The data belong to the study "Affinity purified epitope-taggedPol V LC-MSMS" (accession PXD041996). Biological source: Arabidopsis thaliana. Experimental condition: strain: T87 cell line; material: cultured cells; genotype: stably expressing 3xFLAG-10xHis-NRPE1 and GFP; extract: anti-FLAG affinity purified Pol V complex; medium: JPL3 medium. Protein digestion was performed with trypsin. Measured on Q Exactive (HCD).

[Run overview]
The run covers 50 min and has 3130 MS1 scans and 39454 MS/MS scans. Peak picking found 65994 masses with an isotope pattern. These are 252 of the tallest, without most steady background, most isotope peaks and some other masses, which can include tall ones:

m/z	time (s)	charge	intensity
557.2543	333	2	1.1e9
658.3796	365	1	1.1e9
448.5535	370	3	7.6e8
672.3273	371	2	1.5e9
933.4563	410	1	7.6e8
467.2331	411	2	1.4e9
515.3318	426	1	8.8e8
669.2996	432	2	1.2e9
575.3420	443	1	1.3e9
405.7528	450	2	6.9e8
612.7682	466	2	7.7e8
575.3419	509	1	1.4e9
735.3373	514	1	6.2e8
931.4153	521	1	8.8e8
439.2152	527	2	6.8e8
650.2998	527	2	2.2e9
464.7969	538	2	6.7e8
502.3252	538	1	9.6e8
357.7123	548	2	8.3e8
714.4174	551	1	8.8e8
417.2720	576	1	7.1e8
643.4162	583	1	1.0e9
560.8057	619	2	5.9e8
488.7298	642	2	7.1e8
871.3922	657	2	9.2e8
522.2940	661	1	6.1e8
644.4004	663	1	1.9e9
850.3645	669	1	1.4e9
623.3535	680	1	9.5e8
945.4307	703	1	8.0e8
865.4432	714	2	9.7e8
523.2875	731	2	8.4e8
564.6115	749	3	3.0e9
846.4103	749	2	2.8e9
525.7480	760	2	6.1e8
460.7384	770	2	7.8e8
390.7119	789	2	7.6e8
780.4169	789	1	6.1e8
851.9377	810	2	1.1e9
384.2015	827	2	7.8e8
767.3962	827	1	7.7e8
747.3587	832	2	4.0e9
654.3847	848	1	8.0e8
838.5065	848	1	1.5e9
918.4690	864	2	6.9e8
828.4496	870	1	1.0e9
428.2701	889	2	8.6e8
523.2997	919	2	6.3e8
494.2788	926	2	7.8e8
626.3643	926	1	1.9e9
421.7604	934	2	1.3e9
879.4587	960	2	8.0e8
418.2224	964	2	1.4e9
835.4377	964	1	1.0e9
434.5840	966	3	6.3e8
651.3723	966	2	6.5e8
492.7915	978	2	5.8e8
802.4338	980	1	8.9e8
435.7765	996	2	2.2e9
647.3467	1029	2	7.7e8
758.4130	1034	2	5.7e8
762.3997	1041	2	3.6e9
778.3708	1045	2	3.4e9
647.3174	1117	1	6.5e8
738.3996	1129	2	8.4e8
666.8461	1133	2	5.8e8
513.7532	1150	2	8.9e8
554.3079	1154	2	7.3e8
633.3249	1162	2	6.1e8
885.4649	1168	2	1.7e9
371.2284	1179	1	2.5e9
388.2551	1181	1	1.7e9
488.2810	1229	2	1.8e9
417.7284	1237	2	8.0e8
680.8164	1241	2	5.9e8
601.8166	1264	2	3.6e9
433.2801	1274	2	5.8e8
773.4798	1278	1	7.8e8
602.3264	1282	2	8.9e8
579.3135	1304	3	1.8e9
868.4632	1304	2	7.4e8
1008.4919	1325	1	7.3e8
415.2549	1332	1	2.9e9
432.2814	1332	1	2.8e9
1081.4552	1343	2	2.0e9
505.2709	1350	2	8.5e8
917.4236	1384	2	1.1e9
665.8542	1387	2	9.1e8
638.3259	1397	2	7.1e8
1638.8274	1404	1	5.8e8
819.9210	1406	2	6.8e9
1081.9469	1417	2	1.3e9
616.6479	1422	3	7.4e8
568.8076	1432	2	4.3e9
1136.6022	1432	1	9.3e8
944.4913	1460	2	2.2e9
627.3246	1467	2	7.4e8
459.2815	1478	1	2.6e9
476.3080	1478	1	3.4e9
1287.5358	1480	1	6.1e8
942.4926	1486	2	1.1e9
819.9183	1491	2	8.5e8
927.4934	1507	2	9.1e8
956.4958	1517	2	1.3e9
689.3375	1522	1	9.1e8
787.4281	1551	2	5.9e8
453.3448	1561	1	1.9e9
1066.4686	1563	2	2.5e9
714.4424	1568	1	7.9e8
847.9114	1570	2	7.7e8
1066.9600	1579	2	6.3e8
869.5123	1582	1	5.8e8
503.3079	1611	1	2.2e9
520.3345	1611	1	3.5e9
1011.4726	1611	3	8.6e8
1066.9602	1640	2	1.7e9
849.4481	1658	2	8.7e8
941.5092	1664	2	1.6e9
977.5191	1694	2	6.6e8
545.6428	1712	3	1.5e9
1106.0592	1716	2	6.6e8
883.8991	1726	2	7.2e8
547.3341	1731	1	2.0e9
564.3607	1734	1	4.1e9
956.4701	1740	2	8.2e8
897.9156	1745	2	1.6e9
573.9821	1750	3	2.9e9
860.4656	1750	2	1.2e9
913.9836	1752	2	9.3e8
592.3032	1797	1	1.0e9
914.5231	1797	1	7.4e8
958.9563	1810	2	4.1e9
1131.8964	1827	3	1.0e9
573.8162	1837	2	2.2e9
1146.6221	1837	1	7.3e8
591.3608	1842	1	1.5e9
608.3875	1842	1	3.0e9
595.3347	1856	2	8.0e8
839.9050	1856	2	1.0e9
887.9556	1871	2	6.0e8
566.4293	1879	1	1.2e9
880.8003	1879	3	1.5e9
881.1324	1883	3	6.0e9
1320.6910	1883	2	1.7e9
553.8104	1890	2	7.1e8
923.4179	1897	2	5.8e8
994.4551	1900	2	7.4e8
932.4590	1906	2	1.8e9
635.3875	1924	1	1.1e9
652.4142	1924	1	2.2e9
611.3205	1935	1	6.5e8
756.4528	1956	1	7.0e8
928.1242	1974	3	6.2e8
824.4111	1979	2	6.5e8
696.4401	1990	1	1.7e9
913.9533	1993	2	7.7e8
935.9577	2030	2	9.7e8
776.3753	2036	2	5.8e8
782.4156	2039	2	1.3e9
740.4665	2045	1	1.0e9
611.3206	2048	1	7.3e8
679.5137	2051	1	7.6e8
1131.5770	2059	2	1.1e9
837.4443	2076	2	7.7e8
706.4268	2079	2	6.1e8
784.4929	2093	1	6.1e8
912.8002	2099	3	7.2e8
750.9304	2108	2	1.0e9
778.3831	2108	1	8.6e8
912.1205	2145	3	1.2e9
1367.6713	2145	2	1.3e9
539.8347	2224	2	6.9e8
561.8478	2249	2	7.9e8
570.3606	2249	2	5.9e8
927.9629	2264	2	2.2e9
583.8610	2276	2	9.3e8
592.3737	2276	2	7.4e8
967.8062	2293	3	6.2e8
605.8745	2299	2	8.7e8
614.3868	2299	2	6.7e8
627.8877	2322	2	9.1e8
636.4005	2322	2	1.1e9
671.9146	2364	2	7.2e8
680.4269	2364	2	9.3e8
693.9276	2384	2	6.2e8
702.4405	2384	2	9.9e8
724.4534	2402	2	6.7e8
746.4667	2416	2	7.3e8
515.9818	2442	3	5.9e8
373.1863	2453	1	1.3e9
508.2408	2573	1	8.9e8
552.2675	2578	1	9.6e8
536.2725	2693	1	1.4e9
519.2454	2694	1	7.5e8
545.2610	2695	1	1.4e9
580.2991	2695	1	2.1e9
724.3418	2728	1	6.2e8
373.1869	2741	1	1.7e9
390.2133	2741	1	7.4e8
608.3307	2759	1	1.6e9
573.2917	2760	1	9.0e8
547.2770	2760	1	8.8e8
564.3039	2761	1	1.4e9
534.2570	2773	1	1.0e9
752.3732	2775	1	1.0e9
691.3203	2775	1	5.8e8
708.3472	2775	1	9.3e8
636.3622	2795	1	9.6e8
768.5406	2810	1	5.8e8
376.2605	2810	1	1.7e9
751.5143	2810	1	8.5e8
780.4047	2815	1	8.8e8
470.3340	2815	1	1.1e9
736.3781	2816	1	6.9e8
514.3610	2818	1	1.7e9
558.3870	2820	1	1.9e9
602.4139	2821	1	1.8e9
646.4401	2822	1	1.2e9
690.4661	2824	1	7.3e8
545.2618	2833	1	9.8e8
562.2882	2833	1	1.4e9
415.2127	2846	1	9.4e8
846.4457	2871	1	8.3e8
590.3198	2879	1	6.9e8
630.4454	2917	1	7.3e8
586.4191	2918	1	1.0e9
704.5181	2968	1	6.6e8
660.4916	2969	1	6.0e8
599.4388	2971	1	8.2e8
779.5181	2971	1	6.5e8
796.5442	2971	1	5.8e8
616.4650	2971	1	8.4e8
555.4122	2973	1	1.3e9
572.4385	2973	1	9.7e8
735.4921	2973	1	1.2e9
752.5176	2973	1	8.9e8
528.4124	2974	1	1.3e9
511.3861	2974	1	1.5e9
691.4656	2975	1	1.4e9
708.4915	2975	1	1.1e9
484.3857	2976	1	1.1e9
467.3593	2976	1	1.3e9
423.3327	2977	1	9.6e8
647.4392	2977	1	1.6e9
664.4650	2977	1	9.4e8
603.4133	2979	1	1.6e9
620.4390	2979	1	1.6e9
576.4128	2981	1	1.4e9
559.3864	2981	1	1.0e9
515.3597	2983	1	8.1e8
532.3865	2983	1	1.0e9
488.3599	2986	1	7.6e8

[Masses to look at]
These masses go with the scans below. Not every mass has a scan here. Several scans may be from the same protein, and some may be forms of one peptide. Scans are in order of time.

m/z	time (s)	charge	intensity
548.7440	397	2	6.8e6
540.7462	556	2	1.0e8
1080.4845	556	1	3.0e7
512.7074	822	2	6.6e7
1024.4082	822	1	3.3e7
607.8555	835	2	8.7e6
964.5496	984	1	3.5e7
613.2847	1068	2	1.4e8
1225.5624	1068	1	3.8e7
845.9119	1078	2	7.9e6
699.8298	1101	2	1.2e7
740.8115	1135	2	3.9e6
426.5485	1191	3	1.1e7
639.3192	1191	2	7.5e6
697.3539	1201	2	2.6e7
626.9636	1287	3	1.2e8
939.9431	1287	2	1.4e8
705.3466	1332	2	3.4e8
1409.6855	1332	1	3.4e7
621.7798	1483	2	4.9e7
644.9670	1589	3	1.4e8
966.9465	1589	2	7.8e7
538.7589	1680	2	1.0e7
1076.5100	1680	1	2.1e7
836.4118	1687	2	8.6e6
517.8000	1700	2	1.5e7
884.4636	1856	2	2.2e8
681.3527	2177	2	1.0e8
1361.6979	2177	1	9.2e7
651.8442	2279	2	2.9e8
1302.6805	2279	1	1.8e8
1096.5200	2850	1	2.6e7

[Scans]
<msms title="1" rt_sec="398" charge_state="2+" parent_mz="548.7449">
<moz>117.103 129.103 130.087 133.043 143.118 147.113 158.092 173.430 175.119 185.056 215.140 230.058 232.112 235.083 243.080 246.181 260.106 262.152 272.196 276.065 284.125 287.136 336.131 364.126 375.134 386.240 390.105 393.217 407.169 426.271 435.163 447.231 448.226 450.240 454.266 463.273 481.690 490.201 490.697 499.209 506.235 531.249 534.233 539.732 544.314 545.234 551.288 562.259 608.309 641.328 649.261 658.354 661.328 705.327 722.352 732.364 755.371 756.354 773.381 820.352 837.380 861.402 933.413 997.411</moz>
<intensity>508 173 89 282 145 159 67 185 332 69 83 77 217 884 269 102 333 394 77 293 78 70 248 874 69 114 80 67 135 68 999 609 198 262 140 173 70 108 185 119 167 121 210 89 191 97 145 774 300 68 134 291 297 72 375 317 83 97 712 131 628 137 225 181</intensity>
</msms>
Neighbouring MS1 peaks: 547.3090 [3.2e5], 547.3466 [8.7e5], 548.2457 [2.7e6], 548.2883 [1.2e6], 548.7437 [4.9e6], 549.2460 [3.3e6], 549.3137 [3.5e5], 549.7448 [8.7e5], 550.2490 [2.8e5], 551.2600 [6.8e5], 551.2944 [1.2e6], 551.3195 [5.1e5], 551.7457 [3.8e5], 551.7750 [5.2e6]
First choice: VC[+57.0215]DNGTGM[+15.9949]VK
Probability: 0.99
From: Actin-7 (ACT7, P53492) (or a close relative)
Peaks accounted for: y1-H2O (129.103), y1-NH3 (130.087), Imm-C(cam) (133.043), y1 (147.113), a2 (232.112), y2 (246.181), b2 (260.106), b3 (375.134), y4-CH4SO (386.240), y3 (393.217), y4 (450.240), y9-H2O^2 (490.201), y9-NH3^2 (490.697), y9^2 (499.209), y6-CH4SO (544.314), y5 (551.288), y6 (608.309), y7-CH4SO (658.354), y7-NH3 (705.327), y7 (722.352), y8-CH4SO (773.381), y8-NH3 (820.352), y8 (837.380), y9-CH4SO (933.413), y9 (997.411)

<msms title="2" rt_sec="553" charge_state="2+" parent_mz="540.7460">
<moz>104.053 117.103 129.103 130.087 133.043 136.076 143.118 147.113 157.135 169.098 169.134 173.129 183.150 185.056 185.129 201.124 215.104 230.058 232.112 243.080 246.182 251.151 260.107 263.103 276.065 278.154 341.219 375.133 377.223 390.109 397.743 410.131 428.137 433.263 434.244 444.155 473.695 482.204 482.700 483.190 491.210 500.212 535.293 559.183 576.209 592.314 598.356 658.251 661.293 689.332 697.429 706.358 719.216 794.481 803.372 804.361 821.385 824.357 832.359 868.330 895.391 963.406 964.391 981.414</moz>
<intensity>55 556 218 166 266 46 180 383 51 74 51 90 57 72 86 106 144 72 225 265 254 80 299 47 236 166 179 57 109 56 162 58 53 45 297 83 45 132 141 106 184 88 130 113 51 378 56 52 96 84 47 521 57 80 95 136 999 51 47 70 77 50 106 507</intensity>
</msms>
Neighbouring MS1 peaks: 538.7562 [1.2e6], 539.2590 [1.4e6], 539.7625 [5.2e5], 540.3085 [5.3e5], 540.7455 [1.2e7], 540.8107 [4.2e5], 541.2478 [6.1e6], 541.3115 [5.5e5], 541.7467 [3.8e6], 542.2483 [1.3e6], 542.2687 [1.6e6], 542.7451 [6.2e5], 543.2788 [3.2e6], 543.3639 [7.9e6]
Relative to scan 1, the neutral mass is about 16.00 Da lighter. The peaks in common include that scan's b2, b3, y1 and y2. Shifted by that mass: scan 1's y3 to 377.223, y4 to 434.244, y5 to 535.293, y6 to 592.314, y7 to 706.358.
First choice: VC[+57.0215]DNGTGMVK
Probability: 0.99
From: Actin-7 (ACT7, P53492) (or a close relative)
Peaks accounted for: Imm-M (104.053), y1-H2O (129.103), y1-NH3 (130.087), Imm-C(cam) (133.043), y1 (147.113), a2 (232.112), y2 (246.182), b2 (260.107), C[+57.0215]D internal (276.065), b3 (375.133), y3 (377.223), C[+57.0215]DN internal (390.109), y4 (434.244), y9-H2O^2 (482.204), y9-NH3^2 (482.700), y9^2 (491.210), y5 (535.293), y6 (592.314), y7-NH3 (689.332), y7 (706.358), y8-H2O (803.372), y8-NH3 (804.361), y8 (821.385), y9-H2O (963.406), y9-NH3 (964.391), y9 (981.414)

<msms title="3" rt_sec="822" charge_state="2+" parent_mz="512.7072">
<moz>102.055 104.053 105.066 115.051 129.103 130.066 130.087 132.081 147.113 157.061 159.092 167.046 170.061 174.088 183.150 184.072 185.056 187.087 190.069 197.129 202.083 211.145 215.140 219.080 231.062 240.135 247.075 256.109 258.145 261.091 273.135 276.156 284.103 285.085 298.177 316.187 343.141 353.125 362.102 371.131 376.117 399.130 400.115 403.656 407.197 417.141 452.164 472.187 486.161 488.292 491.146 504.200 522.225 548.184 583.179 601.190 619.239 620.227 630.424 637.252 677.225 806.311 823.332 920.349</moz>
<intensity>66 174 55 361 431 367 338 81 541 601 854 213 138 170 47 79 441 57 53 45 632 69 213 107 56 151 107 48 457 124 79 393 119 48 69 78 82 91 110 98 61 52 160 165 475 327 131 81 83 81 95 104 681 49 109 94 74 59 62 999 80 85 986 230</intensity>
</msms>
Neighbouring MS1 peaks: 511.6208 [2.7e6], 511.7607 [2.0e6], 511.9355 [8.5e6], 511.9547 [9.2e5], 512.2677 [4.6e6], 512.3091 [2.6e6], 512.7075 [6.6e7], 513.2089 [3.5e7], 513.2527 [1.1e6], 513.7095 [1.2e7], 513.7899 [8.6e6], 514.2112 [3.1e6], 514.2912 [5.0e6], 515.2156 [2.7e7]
First choice: SNWDDMEK
Probability: 0.99
From: Actin-7 (ACT7, P53492) (or a close relative)
Peaks accounted for: Imm-E (102.055), Imm-M (104.053), y1-H2O (129.103), y1-NH3 (130.087), y1 (147.113), Imm-W (159.092), a2 (174.088), b2-H2O (184.072), b2-NH3 (185.056), b2 (202.083), DM-CO internal (219.080), DD internal (231.062), DM internal (247.075), y2-H2O (258.145), ME internal (261.091), y2 (276.156), DDM internal (362.102), DME internal (376.117), y6-NH3^2 (403.656), y3 (407.197), WDD internal (417.141), b4-NH3 (486.161), DDME internal (491.146), y4 (522.225), WDDM internal (548.184), b5-NH3 (601.190), y5-H2O (619.239), y5-NH3 (620.227), y5 (637.252), y6-NH3 (806.311), y6 (823.332), y7-NH3 (920.349)

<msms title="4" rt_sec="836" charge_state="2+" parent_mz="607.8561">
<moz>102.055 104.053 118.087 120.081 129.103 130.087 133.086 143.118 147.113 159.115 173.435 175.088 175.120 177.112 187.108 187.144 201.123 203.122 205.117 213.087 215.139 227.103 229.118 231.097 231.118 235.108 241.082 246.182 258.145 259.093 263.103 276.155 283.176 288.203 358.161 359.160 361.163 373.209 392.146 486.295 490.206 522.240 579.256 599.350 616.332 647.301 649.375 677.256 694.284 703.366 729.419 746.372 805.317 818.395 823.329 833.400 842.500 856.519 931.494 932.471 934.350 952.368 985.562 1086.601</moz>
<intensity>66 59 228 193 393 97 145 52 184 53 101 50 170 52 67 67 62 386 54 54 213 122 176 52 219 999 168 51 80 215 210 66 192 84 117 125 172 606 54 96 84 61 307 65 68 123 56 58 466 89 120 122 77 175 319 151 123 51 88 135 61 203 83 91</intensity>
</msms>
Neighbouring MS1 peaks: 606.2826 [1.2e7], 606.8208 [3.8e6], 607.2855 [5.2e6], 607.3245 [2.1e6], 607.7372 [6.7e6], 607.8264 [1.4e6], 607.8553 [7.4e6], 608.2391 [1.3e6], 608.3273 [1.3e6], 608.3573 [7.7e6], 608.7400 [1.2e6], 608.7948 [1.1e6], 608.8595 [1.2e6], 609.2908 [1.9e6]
First choice: KTESGILLPEK
Probability: 0.99
From: 10 kDa chaperonin, mitochondrial (CPN10, P34893)
Peaks accounted for: Imm-E (102.055), y1-H2O (129.103), y1-NH3 (130.087), y1 (147.113), y2-H2O (258.145), y2 (276.155), y3 (373.209), y4 (486.295), p-NH3^2 (599.350), b6 (616.332), b7 (729.419), b8 (842.500), y8 (856.519), y9 (985.562), y10 (1086.601)

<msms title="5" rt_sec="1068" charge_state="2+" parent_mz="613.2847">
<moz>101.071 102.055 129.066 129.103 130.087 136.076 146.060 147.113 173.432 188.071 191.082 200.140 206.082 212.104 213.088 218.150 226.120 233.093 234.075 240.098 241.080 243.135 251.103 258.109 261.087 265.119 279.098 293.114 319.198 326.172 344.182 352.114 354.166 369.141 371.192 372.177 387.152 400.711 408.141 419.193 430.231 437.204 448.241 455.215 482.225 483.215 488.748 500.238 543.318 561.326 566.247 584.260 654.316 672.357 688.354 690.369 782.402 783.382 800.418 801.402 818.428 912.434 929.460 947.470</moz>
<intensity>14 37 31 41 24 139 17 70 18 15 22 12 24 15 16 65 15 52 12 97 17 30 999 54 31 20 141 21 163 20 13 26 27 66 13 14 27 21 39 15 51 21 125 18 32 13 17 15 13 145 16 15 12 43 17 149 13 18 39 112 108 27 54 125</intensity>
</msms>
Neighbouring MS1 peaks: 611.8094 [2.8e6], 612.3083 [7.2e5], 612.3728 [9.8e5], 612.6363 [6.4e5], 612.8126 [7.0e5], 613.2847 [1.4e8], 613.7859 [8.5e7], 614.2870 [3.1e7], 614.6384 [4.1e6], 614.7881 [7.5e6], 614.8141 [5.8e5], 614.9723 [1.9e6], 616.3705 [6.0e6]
First choice: DYEQELETAK
Probability: 0.99
From: Actin-7 (ACT7, P53492) (or a close relative)
Peaks accounted for: Imm-Q (101.071), Imm-E (102.055), y1-H2O (129.103), y1-NH3 (130.087), Imm-Y (136.076), y1 (147.113), y2-H2O (200.140), y2 (218.150), EQ-H2O internal (240.098), EL internal (243.135), a2 (251.103), EQ internal (258.109), b2-H2O (261.087), YE-CO internal (265.119), b2 (279.098), YE internal (293.114), y3 (319.198), LET-H2O internal (326.172), LET internal (344.182), ELE-H2O internal (354.166), EQE-H2O internal (369.141), QEL internal (371.192), ELE internal (372.177), EQE internal (387.152), y7-H2O^2 (400.711), b3 (408.141), y4-H2O (430.231), y4 (448.241), EQEL internal (500.238), y5-H2O (543.318), y5 (561.326), y6-H2O (672.357), y6 (690.369), y7-H2O (800.418), y7-NH3 (801.402), y7 (818.428), y8-H2O (929.460), y8 (947.470)

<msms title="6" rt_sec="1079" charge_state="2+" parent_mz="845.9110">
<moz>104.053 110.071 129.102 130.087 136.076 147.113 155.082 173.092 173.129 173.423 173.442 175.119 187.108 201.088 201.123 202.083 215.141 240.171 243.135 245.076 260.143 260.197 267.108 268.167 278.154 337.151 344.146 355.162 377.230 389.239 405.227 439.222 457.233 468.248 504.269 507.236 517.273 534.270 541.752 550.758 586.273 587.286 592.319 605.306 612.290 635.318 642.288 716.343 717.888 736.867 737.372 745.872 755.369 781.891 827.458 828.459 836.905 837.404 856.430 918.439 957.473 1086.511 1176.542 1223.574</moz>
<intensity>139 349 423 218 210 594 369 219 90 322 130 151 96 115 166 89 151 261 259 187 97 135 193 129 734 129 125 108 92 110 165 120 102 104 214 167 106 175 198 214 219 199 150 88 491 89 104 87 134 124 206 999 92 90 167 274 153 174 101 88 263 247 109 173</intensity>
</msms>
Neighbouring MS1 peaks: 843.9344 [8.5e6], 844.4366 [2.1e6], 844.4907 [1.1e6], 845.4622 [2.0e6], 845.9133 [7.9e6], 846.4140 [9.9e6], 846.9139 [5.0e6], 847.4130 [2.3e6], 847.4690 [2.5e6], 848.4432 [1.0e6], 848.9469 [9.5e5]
First choice: EAPGIHETTYNSIMK
Probability: 0.99
From: Actin-7 (ACT7, P53492)
Peaks accounted for: Imm-M (104.053), Imm-H (110.071), y1-H2O (129.102), y1-NH3 (130.087), Imm-Y (136.076), y1 (147.113), PG internal (155.082), a2 (173.092), SI-CO internal (173.129), b2 (201.088), SI internal (201.123), NS internal (202.083), y2-H2O (260.143), HE internal (267.108), PGI internal (268.167), y2 (278.154), b4-H2O (337.151), b4 (355.162), PGIH internal (405.227), b5 (468.248), PGIHE internal (534.270), y5 (592.319), b6 (605.306), y10^2 (612.290), PGIHET internal (635.318), b12-NH3^2 (642.288), b7-H2O (716.343), y13-H2O^2 (736.867), y6-H2O (737.372), y13^2 (745.872), y6 (755.369), p-H2O^2 (836.905), p-NH3^2 (837.404), y7 (856.430), b9-H2O (918.439), y8 (957.473), y9 (1086.511), y10 (1223.574)

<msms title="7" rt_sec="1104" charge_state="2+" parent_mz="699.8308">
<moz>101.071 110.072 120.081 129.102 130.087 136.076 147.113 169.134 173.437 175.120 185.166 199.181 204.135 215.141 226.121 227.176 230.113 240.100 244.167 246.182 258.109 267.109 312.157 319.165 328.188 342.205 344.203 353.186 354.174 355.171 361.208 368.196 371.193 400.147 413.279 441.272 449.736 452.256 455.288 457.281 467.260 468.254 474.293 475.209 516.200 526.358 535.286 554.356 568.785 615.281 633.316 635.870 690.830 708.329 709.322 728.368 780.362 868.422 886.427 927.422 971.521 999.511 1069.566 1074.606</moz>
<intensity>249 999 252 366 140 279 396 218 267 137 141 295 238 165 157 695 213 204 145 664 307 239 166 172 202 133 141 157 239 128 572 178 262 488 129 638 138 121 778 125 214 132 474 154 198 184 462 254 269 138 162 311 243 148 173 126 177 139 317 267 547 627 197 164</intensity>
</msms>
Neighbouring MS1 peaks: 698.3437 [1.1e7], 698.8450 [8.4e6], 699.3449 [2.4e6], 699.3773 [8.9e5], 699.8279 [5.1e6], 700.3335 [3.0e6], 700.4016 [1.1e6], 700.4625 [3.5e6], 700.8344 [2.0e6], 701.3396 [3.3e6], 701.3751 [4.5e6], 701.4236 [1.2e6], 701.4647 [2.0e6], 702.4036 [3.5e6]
First choice: RDEDVLGTLHED
Probability: 0.99
From: 10 kDa chaperonin, mitochondrial (CPN10, P34893)
Peaks accounted for: Imm-H (110.072), DVL internal (328.188), y3 (400.147), b4 (516.200), b10^2 (568.785), b5 (615.281), b11^2 (633.316), p-H2O^2 (690.830), b6 (728.368), b8-H2O (868.422), b8 (886.427), a9 (971.521), b9 (999.511)

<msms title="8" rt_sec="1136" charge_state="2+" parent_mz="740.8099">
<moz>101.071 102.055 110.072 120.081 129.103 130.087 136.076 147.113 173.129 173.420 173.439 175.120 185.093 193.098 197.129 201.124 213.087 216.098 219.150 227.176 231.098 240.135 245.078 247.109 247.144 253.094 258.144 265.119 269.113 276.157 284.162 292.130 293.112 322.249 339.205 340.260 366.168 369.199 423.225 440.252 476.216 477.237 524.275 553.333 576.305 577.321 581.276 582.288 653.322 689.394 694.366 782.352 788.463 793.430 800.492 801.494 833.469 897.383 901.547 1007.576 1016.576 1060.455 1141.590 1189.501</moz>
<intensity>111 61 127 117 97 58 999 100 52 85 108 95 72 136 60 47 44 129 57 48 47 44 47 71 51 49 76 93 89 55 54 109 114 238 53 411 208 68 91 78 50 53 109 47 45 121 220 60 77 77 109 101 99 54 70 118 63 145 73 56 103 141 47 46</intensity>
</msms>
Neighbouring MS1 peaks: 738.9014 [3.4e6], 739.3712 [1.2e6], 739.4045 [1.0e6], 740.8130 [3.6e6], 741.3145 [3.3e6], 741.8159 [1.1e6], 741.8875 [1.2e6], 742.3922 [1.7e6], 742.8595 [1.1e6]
First choice: AGYEYDEETFEK
Probability: 0.99
From: hypothetical protein (At5g44730, A0A178UJ81)
Peaks accounted for: a2 (101.071), Imm-E (102.055), Imm-F (120.081), y1-H2O (129.103), y1-NH3 (130.087), Imm-Y (136.076), y1 (147.113), y2-H2O (258.144), y2 (276.157), b3 (292.130), y3 (423.225), y4 (524.275), y5 (653.322), y6 (782.352), y7 (897.383), y8 (1060.455), y9 (1189.501)

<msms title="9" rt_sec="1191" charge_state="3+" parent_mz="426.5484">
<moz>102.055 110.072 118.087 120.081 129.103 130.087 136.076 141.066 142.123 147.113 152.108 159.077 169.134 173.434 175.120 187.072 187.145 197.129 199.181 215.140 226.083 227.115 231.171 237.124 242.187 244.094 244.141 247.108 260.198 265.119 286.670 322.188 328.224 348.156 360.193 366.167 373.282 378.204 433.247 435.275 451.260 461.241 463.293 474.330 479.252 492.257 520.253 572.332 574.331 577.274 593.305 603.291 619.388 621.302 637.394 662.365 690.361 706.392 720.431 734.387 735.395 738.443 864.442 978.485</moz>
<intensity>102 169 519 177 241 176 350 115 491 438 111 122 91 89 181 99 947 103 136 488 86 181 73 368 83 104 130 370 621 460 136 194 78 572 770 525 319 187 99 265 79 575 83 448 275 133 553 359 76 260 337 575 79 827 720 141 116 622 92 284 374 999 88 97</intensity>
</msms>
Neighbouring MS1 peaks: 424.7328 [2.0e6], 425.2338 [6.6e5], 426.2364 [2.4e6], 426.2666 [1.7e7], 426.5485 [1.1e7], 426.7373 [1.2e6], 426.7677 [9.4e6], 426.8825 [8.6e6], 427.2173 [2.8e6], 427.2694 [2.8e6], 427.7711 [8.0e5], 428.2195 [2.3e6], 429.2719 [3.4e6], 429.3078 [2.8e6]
First choice: LGENEYHLFR
Probability: 0.90
From: 10 kDa chaperonin, mitochondrial (CPN10, P34893)
Peaks accounted for: Imm-E (102.055), Imm-H (110.072), Imm-F (120.081), Imm-Y (136.076), y1 (175.120), y4^2 (286.670), y2 (322.188), y3 (435.275), y4 (572.332), y5 (735.395), y6 (864.442), y7 (978.485)
Another precursor seems to contribute: ITYTLIK/2 at m/z 426.27, with y1 (147.113), b2 (215.140), y2 (260.198), y3 (373.282), b3 (378.204), y4 (474.330), b4 (479.252), y5 (637.394), y6 (738.443)

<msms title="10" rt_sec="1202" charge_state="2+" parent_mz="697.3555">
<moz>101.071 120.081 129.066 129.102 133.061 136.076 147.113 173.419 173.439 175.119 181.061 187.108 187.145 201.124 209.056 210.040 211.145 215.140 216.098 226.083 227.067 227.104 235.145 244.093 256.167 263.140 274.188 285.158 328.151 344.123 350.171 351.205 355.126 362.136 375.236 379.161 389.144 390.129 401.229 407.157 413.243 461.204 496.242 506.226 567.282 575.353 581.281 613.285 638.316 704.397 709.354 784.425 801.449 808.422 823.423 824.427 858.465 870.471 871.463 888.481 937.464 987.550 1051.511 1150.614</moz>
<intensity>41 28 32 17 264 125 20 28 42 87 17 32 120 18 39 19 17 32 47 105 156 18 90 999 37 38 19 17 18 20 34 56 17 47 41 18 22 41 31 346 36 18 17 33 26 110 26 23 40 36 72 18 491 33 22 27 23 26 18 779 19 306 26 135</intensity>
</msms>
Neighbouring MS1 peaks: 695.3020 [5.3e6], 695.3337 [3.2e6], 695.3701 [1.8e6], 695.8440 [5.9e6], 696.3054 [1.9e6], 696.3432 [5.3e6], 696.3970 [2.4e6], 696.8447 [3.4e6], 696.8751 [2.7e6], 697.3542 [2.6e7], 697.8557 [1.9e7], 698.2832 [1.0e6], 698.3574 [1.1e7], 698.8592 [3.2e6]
First choice: TLQNEVAATDGFK
Probability: 0.90
From: Protein NCA1 (NCA1, Q9M2V1)
Peaks accounted for: Imm-Q (101.071), Imm-F (120.081), y1-H2O (129.102), y1 (147.113), a2 (187.145), b2 (215.140), y3 (351.205), y5 (567.282), y11-H2O^2 (581.281), y6 (638.316), y7 (709.354), y8 (808.422), y9 (937.464), y10 (1051.511)

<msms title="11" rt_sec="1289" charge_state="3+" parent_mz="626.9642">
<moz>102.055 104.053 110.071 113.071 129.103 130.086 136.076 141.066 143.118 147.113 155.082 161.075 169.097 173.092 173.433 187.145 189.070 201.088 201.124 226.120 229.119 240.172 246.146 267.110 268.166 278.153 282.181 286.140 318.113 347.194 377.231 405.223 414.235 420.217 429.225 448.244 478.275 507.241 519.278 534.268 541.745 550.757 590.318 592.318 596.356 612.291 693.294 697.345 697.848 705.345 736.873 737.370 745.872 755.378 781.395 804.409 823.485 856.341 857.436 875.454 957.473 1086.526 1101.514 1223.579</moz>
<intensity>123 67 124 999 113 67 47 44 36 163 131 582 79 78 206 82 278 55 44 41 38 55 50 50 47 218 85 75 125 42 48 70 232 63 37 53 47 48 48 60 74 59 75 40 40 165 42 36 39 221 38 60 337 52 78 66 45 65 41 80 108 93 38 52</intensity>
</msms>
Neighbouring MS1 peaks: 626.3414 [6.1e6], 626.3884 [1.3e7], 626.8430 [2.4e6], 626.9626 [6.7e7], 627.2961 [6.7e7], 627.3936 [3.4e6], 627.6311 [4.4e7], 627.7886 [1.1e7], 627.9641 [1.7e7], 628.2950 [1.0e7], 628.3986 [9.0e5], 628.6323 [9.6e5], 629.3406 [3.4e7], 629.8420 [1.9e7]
Compared with scan 6, this peptide measures about 188.06 Da heavier. The peaks in common include scan 6's y2, y5, y6, y8, y9, y10, y10^2 and y13^2.
First choice: GMEAPGIHETTYNSIMK
Probability: 0.99
From: Actin-7 (ACT7, P53492)
Peaks accounted for: Imm-E (102.055), Imm-M (104.053), Imm-H (110.071), y1-H2O (129.103), y1-NH3 (130.086), Imm-Y (136.076), y1 (147.113), PG internal (155.082), a2 (161.075), AP internal (169.097), EA-CO internal (173.092), b2 (189.070), EA internal (201.088), SI internal (201.124), APG internal (226.120), HE internal (267.110), PGI internal (268.166), y2 (278.153), b3 (318.113), PGIH internal (405.223), y4 (478.275), PGIHE internal (534.268), y5 (592.318), y10^2 (612.291), y12^2 (697.345), y12^2 isotope (697.848), y13-H2O^2 (736.873), y6-H2O (737.370), y13^2 (745.872), y6 (755.378), y14^2 (781.395), y8 (957.473), y9 (1086.526), y10 (1223.579)

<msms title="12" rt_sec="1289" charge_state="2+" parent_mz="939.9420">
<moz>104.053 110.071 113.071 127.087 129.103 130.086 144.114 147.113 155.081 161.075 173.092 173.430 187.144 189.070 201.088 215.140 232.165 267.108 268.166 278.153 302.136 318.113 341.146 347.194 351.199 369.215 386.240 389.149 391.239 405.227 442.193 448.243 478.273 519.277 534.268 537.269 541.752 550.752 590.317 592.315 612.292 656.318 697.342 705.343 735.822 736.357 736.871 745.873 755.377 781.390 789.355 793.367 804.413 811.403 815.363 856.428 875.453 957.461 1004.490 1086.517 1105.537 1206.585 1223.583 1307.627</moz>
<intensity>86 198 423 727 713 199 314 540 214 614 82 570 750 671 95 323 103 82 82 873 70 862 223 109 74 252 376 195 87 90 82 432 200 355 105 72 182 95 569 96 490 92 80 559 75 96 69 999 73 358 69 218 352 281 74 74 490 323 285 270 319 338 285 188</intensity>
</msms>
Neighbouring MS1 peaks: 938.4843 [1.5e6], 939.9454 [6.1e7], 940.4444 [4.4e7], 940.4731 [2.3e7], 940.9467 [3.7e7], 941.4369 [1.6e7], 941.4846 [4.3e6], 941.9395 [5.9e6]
The same neutral mass as scan 11, at another charge and at about the same time. Shared peaks include that scan's y6, y8, y9, y10, y10^2, y12^2, y13^2 and y14^2.
First choice: GMEAPGIHETTYNSIMK
Probability: 0.99
From: Actin-7 (ACT7, P53492)
Peaks accounted for: Imm-M (104.053), Imm-H (110.071), PG-CO internal (127.087), y1-H2O (129.103), y1-NH3 (130.086), y1 (147.113), PG internal (155.081), a2 (161.075), EA-CO internal (173.092), b2 (189.070), EA internal (201.088), HE internal (267.108), PGI internal (268.166), y2 (278.153), b3 (318.113), b4 (389.149), y3 (391.239), PGIH internal (405.227), y4 (478.273), PGIHE internal (534.268), y5 (592.315), y10^2 (612.292), b7 (656.318), y12^2 (697.342), b14-H2O^2 (735.822), y13-H2O^2 (736.871), y13^2 (745.873), y6 (755.377), y14^2 (781.390), b8 (793.367), y7 (856.428), y8 (957.461), y9 (1086.517), y10 (1223.583)

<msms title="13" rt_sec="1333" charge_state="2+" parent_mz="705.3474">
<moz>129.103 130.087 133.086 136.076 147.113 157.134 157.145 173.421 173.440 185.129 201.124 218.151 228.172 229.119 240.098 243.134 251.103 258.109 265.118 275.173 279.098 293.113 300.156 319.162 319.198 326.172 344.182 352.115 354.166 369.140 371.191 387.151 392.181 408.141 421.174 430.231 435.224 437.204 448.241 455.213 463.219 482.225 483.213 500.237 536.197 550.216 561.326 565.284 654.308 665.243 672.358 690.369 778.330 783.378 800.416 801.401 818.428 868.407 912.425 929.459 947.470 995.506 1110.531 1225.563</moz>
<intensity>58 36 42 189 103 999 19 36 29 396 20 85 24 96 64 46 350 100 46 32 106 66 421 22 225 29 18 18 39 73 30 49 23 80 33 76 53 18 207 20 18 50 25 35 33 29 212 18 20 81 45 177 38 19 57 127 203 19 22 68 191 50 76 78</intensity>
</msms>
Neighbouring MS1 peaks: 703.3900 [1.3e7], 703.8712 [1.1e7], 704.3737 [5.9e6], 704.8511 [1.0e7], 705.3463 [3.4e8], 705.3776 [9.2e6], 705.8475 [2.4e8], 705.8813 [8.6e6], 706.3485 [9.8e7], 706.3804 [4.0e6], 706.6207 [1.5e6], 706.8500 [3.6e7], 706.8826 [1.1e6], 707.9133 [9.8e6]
Compared with scan 5, this peptide measures about 184.13 Da heavier. Recurring here: scan 5's y1, y2, y3, y4, y5, y6, y7 and y8. Shifted by that mass: that scan's b2 to 463.219 (b4 here).
First choice: ALDYEQELETAK
Probability: 0.99
From: Actin-7 (ACT7, P53492) (or a close relative)
Peaks accounted for: y1-H2O (129.103), y1-NH3 (130.087), Imm-Y (136.076), y1 (147.113), a2 (157.134), b2 (185.129), y2-NH3 (201.124), y2 (218.151), LD internal (229.119), EQ-H2O internal (240.098), EL internal (243.134), DY-CO internal (251.103), EQ internal (258.109), YE-CO internal (265.118), DY internal (279.098), YE internal (293.113), b3 (300.156), y3 (319.198), LET-H2O internal (326.172), LET internal (344.182), EQE-H2O internal (369.140), QEL internal (371.191), EQE internal (387.151), LDY internal (392.181), DYE internal (408.141), YEQ internal (421.174), y4-H2O (430.231), a4 (435.224), y4 (448.241), b4 (463.219), EQEL internal (500.237), DYEQ internal (536.197), YEQE internal (550.216), y5 (561.326), y6-H2O (672.358), y6 (690.369), y7-H2O (800.416), y7-NH3 (801.401), y7 (818.428), y8-H2O (929.459), y8 (947.470), y9 (1110.531), y10 (1225.563)

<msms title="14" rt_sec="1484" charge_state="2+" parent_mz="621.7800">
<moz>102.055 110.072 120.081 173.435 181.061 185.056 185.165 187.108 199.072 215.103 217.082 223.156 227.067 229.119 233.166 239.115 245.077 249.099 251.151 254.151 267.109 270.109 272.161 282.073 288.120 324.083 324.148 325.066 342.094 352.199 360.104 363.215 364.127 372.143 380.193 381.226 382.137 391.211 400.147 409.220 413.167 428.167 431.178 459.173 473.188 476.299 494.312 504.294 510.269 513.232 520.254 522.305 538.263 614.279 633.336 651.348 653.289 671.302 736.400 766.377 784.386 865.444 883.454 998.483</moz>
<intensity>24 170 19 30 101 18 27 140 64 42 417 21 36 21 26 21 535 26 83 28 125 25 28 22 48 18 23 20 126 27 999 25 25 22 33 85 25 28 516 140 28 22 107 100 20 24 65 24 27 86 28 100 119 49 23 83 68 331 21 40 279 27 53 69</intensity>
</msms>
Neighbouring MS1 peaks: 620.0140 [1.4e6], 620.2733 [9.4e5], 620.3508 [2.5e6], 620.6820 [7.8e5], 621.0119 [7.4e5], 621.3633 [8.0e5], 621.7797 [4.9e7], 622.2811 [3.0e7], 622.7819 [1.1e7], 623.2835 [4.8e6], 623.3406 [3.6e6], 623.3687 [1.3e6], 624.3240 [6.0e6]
Against scan 7, this peptide measures about 156.10 Da lighter. The peaks in common include that scan's y3. Shifted by that mass: that scan's b4 to 360.104 (b3 here), b5 to 459.173 (b4 here).
First choice: DEDVLGTLHED
Probability: 0.99
From: 10 kDa chaperonin, mitochondrial (CPN10, P34893)
Peaks accounted for: Imm-E (102.055), Imm-H (110.072), DV-CO internal (187.108), DV internal (215.103), a2 (217.082), LH-CO internal (223.156), b2-H2O (227.067), HE-CO internal (239.115), b2 (245.077), HE-H2O internal (249.099), LH internal (251.151), LGT-H2O internal (254.151), HE internal (267.109), LGT internal (272.161), b3-H2O (342.094), TLH internal (352.199), b3 (360.104), LHE internal (380.193), y3-H2O (382.137), y3 (400.147), GTLH internal (409.220), a4 (431.178), b4 (459.173), y4 (513.232), y5 (614.279), y6-H2O (653.289), y6 (671.302), y7-H2O (766.377), y7 (784.386), y8-H2O (865.444), y8 (883.454), y9 (998.483)

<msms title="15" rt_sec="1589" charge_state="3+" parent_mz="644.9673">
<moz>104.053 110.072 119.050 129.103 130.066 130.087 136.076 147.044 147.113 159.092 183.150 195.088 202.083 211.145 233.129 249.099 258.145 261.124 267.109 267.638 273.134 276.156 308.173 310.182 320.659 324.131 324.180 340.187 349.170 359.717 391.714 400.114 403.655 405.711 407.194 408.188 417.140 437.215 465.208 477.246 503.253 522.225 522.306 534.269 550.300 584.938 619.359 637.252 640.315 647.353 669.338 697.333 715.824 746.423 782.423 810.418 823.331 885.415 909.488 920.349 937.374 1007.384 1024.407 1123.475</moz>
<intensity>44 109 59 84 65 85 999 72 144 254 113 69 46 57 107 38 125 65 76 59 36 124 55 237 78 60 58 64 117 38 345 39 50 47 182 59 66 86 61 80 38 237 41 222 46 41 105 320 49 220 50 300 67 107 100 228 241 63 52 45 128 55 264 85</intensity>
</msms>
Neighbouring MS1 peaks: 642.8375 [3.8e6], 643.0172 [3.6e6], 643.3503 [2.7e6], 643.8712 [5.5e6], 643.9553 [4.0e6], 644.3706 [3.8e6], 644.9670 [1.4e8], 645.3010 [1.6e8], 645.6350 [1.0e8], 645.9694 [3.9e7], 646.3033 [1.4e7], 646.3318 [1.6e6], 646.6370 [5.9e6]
Compared with scan 3, the neutral mass is about 908.48 Da heavier. Shared peaks include scan 3's y1, y2, y3, y4, y5 and y6.
First choice: YPIEHGIVSNWDDMEK
Probability: 0.99
From: Actin-7 (ACT7, P53492) (or a close relative)
Peaks accounted for: Imm-M (104.053), Imm-H (110.072), y1-H2O (129.103), y1-NH3 (130.087), Imm-Y (136.076), y1 (147.113), Imm-W (159.092), PI-CO internal (183.150), HG internal (195.088), SN internal (202.083), PI internal (211.145), a2 (233.129), EH-H2O internal (249.099), y2-H2O (258.145), b2 (261.124), EH internal (267.109), y2 (276.156), HGI internal (308.173), b5^2 (320.659), EHG internal (324.131), PIE internal (340.187), b6^2 (349.170), y6-NH3^2 (403.655), b7^2 (405.711), y3 (407.194), WDD internal (417.140), IEHG internal (437.215), PIEH internal (477.246), b4 (503.253), y4 (522.225), PIEHG internal (534.269), y5 (637.252), b5 (640.315), PIEHGI internal (647.353), a6 (669.338), b6 (697.333), y12^2 (715.824), a7 (782.423), b7 (810.418), y6 (823.331), y15^2 (885.415), b8 (909.488), y7-NH3 (920.349), y7 (937.374), y8-NH3 (1007.384), y8 (1024.407), y9 (1123.475)

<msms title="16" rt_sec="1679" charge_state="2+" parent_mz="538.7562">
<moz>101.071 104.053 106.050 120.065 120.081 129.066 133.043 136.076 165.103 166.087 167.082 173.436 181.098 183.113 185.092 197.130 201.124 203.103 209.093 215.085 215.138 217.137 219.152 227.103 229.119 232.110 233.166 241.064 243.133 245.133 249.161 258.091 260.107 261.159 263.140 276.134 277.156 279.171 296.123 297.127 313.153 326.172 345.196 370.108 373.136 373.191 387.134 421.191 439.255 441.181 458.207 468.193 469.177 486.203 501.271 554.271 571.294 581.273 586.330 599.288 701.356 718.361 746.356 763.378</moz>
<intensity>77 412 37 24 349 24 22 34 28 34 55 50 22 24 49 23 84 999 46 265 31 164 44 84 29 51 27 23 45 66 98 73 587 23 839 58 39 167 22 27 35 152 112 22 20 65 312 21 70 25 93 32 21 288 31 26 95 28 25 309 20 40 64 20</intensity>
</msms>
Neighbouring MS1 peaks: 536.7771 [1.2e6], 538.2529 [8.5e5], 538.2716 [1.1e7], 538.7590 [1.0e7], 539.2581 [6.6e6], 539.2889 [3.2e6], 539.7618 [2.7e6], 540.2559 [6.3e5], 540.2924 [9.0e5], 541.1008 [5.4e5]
First choice: C[+57.0215]PEVLFQPS
Probability: 0.90
From: Actin-7 (ACT7, P53492) (or a close relative)
Peaks accounted for: Imm-Q (101.071), y1 (106.050), Imm-F (120.081), a1 (133.043), y2-H2O (185.092), y2 (203.103), b2 (258.091), y3-H2O (313.153), PEV internal (326.172), FQP internal (373.191), b3 (387.134), PEVL internal (439.255), a4 (458.207), b4-H2O (468.193), b4 (486.203), a5 (571.294), b5-H2O (581.273), PEVLF internal (586.330), b5 (599.288), a6 (718.361), b6 (746.356)

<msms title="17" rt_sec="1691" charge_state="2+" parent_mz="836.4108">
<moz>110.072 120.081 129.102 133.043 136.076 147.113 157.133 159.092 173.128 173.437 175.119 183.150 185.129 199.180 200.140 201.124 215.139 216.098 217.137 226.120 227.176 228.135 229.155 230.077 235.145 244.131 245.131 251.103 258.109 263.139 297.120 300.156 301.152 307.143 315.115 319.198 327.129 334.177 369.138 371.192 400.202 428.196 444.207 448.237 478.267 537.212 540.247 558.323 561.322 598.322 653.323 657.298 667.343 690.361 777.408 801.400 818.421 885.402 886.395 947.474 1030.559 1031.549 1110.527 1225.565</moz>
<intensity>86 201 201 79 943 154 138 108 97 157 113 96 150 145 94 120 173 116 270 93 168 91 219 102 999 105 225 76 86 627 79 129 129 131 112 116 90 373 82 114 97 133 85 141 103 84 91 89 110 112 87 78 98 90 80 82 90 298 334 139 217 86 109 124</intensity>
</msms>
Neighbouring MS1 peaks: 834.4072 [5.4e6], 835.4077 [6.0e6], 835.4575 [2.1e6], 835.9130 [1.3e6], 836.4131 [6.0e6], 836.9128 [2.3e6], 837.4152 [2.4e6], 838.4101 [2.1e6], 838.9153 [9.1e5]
Relative to scan 13, this peptide measures about 262.13 Da heavier. Recurring here: that scan's y3, y4, y5, y6, y7, y8, y9 and y10.
First choice: YVALDYEQELETAK
Probability: 0.99
From: Actin-7 (ACT7, P53492)
Peaks accounted for: y1-H2O (129.102), Imm-Y (136.076), y1 (147.113), AL-CO internal (157.133), AL internal (185.129), y2-H2O (200.140), y2-NH3 (201.124), a2 (235.145), b2-H2O (245.131), EQ internal (258.109), b2 (263.139), ALD internal (300.156), y3 (319.198), b3 (334.177), QEL internal (371.192), y4 (448.237), y5 (561.322), y6 (690.361), y7-NH3 (801.400), y7 (818.421), y8 (947.474), y9 (1110.527), y10 (1225.565)

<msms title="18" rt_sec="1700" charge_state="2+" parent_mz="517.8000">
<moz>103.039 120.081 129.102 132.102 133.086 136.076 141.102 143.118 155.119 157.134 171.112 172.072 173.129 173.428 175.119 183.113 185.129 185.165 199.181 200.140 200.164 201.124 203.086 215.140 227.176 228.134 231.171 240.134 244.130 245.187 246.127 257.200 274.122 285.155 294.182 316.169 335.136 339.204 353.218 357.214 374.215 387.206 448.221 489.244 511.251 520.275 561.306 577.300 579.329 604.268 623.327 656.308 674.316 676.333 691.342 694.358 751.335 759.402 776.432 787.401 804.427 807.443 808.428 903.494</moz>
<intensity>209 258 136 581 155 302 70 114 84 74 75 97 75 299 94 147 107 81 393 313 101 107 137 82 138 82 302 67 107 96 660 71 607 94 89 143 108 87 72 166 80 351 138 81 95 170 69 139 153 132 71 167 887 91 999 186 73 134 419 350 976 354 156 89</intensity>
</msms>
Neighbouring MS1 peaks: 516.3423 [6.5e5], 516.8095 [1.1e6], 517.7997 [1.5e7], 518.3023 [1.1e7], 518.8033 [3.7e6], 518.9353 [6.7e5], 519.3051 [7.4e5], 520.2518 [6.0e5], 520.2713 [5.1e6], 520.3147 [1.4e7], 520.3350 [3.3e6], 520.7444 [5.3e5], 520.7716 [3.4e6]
First choice: KDLYGNIVL
Probability: 0.99
From: Actin-7 (ACT7, P53492) (or a close relative)
Peaks accounted for: y1 (132.102), Imm-Y (136.076), y2 (231.171), b2 (244.130), GNI internal (285.155), YGN internal (335.136), b3-H2O (339.204), b3 (357.214), LYGN internal (448.221), b4 (520.275), b5 (577.300), b6-NH3 (674.316), b6 (691.342), a7 (776.432), b7-NH3 (787.401), b7 (804.427), b8 (903.494)

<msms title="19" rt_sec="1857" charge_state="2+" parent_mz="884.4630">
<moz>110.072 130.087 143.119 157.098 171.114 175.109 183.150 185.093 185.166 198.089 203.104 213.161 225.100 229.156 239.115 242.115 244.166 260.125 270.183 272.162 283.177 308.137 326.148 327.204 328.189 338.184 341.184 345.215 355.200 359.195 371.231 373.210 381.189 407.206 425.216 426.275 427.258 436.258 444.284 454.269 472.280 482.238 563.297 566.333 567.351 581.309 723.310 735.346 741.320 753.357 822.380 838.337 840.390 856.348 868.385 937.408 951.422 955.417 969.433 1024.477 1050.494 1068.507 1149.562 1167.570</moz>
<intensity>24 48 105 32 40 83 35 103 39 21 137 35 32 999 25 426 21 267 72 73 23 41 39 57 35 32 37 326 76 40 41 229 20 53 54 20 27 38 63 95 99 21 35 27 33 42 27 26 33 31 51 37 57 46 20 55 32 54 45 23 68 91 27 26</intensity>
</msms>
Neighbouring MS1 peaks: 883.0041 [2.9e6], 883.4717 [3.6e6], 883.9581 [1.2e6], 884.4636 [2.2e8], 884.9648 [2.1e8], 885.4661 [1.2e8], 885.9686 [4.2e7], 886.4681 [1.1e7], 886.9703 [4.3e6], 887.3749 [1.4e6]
First choice: TTGIVLDSGDGVSHTVPI
Probability: 0.90
From: Actin-7 (ACT7, P53492) (or a close relative)
Peaks accounted for: Imm-H (110.072), GI-CO internal (143.119), GV internal (157.098), GI internal (171.114), a2 (175.109), b2-H2O (185.093), IV-CO internal (185.166), b2 (203.104), IV internal (213.161), SH internal (225.100), y2 (229.156), HT internal (239.115), b3-H2O (242.115), b3 (260.125), GIV internal (270.183), TGI internal (272.162), SHT-H2O internal (308.137), SHT internal (326.148), VLD internal (328.189), HTV internal (338.184), a4 (345.215), b4-H2O (355.200), TGIV internal (371.231), b4 (373.210), GVSH internal (381.189), VSHT internal (425.216), a5 (444.284), b5-H2O (454.269), b5 (472.280), y5 (566.333), b6-H2O (567.351)

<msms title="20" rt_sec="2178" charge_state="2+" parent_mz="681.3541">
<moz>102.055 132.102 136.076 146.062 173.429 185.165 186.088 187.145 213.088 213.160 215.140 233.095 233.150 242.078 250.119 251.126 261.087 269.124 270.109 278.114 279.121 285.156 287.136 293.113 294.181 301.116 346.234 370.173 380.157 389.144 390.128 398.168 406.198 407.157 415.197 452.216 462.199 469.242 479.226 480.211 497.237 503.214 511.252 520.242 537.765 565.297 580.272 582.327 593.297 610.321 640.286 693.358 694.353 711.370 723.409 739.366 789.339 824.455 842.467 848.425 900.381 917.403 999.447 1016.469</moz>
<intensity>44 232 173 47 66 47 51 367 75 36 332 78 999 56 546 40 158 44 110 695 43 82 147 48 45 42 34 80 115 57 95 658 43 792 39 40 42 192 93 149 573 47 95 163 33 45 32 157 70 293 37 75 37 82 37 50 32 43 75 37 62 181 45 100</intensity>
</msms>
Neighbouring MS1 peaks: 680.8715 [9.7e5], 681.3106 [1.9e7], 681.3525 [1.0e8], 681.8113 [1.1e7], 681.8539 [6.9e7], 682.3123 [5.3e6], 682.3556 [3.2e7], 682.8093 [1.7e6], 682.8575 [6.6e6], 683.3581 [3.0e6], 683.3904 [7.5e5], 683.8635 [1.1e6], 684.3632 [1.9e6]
First choice: NYELPDGQVITI
Probability: 0.99
From: Actin-7 (ACT7, P53492) (or a close relative)
Peaks accounted for: Imm-E (102.055), y1 (132.102), Imm-Y (136.076), VI-CO internal (185.165), GQ internal (186.088), PD internal (213.088), VI internal (213.160), y2-H2O (215.140), y2 (233.150), a2 (250.119), b2-NH3 (261.087), PDG internal (270.109), b2 (278.114), GQV internal (285.156), YE internal (293.113), DGQ internal (301.116), y3 (346.234), b3-H2O (389.144), b3-NH3 (390.128), PDGQ internal (398.168), YEL internal (406.198), b3 (407.157), PDGQV internal (497.237), b4-NH3 (503.214), b4 (520.242), PDGQVI internal (610.321), b7 (789.339), y8-H2O (824.455), y8 (842.467), b8-NH3 (900.381), b8 (917.403), b9-NH3 (999.447), b9 (1016.469)

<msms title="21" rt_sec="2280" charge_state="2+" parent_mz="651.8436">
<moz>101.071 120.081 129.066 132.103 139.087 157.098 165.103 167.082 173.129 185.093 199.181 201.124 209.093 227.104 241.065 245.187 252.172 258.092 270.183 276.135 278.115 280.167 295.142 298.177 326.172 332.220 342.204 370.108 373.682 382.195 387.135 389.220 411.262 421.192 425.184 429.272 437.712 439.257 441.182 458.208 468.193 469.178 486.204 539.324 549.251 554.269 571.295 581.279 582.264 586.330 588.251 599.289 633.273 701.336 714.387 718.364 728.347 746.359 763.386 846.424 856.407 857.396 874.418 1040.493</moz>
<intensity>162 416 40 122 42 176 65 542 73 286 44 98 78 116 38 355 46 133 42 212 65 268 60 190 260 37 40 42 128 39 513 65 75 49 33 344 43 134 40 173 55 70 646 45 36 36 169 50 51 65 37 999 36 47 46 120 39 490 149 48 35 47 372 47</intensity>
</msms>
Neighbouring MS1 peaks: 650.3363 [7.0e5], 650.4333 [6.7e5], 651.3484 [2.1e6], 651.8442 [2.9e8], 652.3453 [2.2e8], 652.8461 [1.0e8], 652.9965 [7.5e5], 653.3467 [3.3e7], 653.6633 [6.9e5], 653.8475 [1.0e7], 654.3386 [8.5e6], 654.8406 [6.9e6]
Against scan 16, the neutral mass is about 226.17 Da heavier. Shared peaks include that scan's b2, b3, b4, b5 and b6. Moved by the same mass: that scan's y1 to 332.220 (y3 here), y2 to 429.272 (y4 here).
First choice: C[+57.0215]PEVLFQPSLI
Probability: 0.99
From: Actin-7 (ACT7, P53492)
Peaks accounted for: Imm-Q (101.071), Imm-F (120.081), y1 (132.103), PS-CO internal (157.098), PS-H2O internal (167.082), SL-CO internal (173.129), PS internal (185.093), SL internal (201.124), PE-H2O internal (209.093), PE internal (227.104), y2 (245.187), b2 (258.092), FQ internal (276.135), PSL-H2O internal (280.167), PSL internal (298.177), PEV internal (326.172), y3 (332.220), EVL internal (342.204), b3 (387.135), LFQ internal (389.220), y4-H2O (411.262), y4 (429.272), PEVL internal (439.257), a4 (458.208), b4-H2O (468.193), b4 (486.204), y5-H2O (539.324), a5 (571.295), b5-H2O (581.279), PEVLF internal (586.330), b5 (599.289), PEVLFQ internal (714.387), a6 (718.364), b6-H2O (728.347), b6 (746.359), a7 (846.424), b7-H2O (856.407), b7-NH3 (857.396), b7 (874.418), b9-H2O (1040.493)

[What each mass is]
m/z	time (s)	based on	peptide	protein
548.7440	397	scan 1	VC[+57.0215]DNGTGM[+15.9949]VK	ACT7 (or a close relative)
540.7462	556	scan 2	VC[+57.0215]DNGTGMVK	ACT7 (or a close relative)
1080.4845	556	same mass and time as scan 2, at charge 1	VC[+57.0215]DNGTGMVK	ACT7 (or a close relative)
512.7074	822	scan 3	SNWDDMEK	ACT7 (or a close relative)
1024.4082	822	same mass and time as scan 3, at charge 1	SNWDDMEK	ACT7 (or a close relative)
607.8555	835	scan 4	KTESGILLPEK	CPN10
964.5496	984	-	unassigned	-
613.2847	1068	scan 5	DYEQELETAK	ACT7 (or a close relative)
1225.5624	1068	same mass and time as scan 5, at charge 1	DYEQELETAK	ACT7 (or a close relative)
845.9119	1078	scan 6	EAPGIHETTYNSIMK	ACT7
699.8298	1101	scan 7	RDEDVLGTLHED	CPN10
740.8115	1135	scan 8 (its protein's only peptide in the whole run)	AGYEYDEETFEK	hypothetical protein (A0A178UJ81) (rests on one peptide)
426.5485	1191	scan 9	LGENEYHLFR	CPN10
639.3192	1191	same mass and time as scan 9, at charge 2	LGENEYHLFR	CPN10
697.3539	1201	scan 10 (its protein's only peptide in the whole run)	TLQNEVAATDGFK	NCA1 (rests on one peptide)
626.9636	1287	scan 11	GMEAPGIHETTYNSIMK	ACT7
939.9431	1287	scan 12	GMEAPGIHETTYNSIMK	ACT7
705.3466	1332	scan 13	ALDYEQELETAK	ACT7 (or a close relative)
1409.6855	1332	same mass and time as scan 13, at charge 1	ALDYEQELETAK	ACT7 (or a close relative)
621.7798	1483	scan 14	DEDVLGTLHED	CPN10
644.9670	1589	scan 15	YPIEHGIVSNWDDMEK	ACT7 (or a close relative)
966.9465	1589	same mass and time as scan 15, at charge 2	YPIEHGIVSNWDDMEK	ACT7 (or a close relative)
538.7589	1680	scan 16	C[+57.0215]PEVLFQPS	ACT7 (or a close relative)
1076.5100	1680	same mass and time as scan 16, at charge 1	C[+57.0215]PEVLFQPS	ACT7 (or a close relative)
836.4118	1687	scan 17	YVALDYEQELETAK	ACT7
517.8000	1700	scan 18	KDLYGNIVL	ACT7 (or a close relative)
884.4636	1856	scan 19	TTGIVLDSGDGVSHTVPI	ACT7 (or a close relative)
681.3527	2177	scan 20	NYELPDGQVITI	ACT7 (or a close relative)
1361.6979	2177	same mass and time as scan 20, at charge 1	NYELPDGQVITI	ACT7 (or a close relative)
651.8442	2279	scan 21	C[+57.0215]PEVLFQPSLI	ACT7
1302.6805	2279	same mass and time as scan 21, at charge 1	C[+57.0215]PEVLFQPSLI	ACT7
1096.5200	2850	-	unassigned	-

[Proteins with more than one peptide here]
- Scans 1, 2, 3, 5, 6, 11, 12, 13, 15, 16, 17, 18, 19, 20 and 21: 13 peptides of Actin-7 (ACT7, P53492). These scans cover residues 11-20, 71-86, 150-167, 220-233, 241-252, 259-286 and 293-301 of its 377 residues. 9 of the peptides could also come from a close relative.
- Scans 4, 7, 9 and 14: 4 peptides of 10 kDa chaperonin, mitochondrial (CPN10, P34893). These scans cover residues 22-32 and 78-98 of its 98 residues.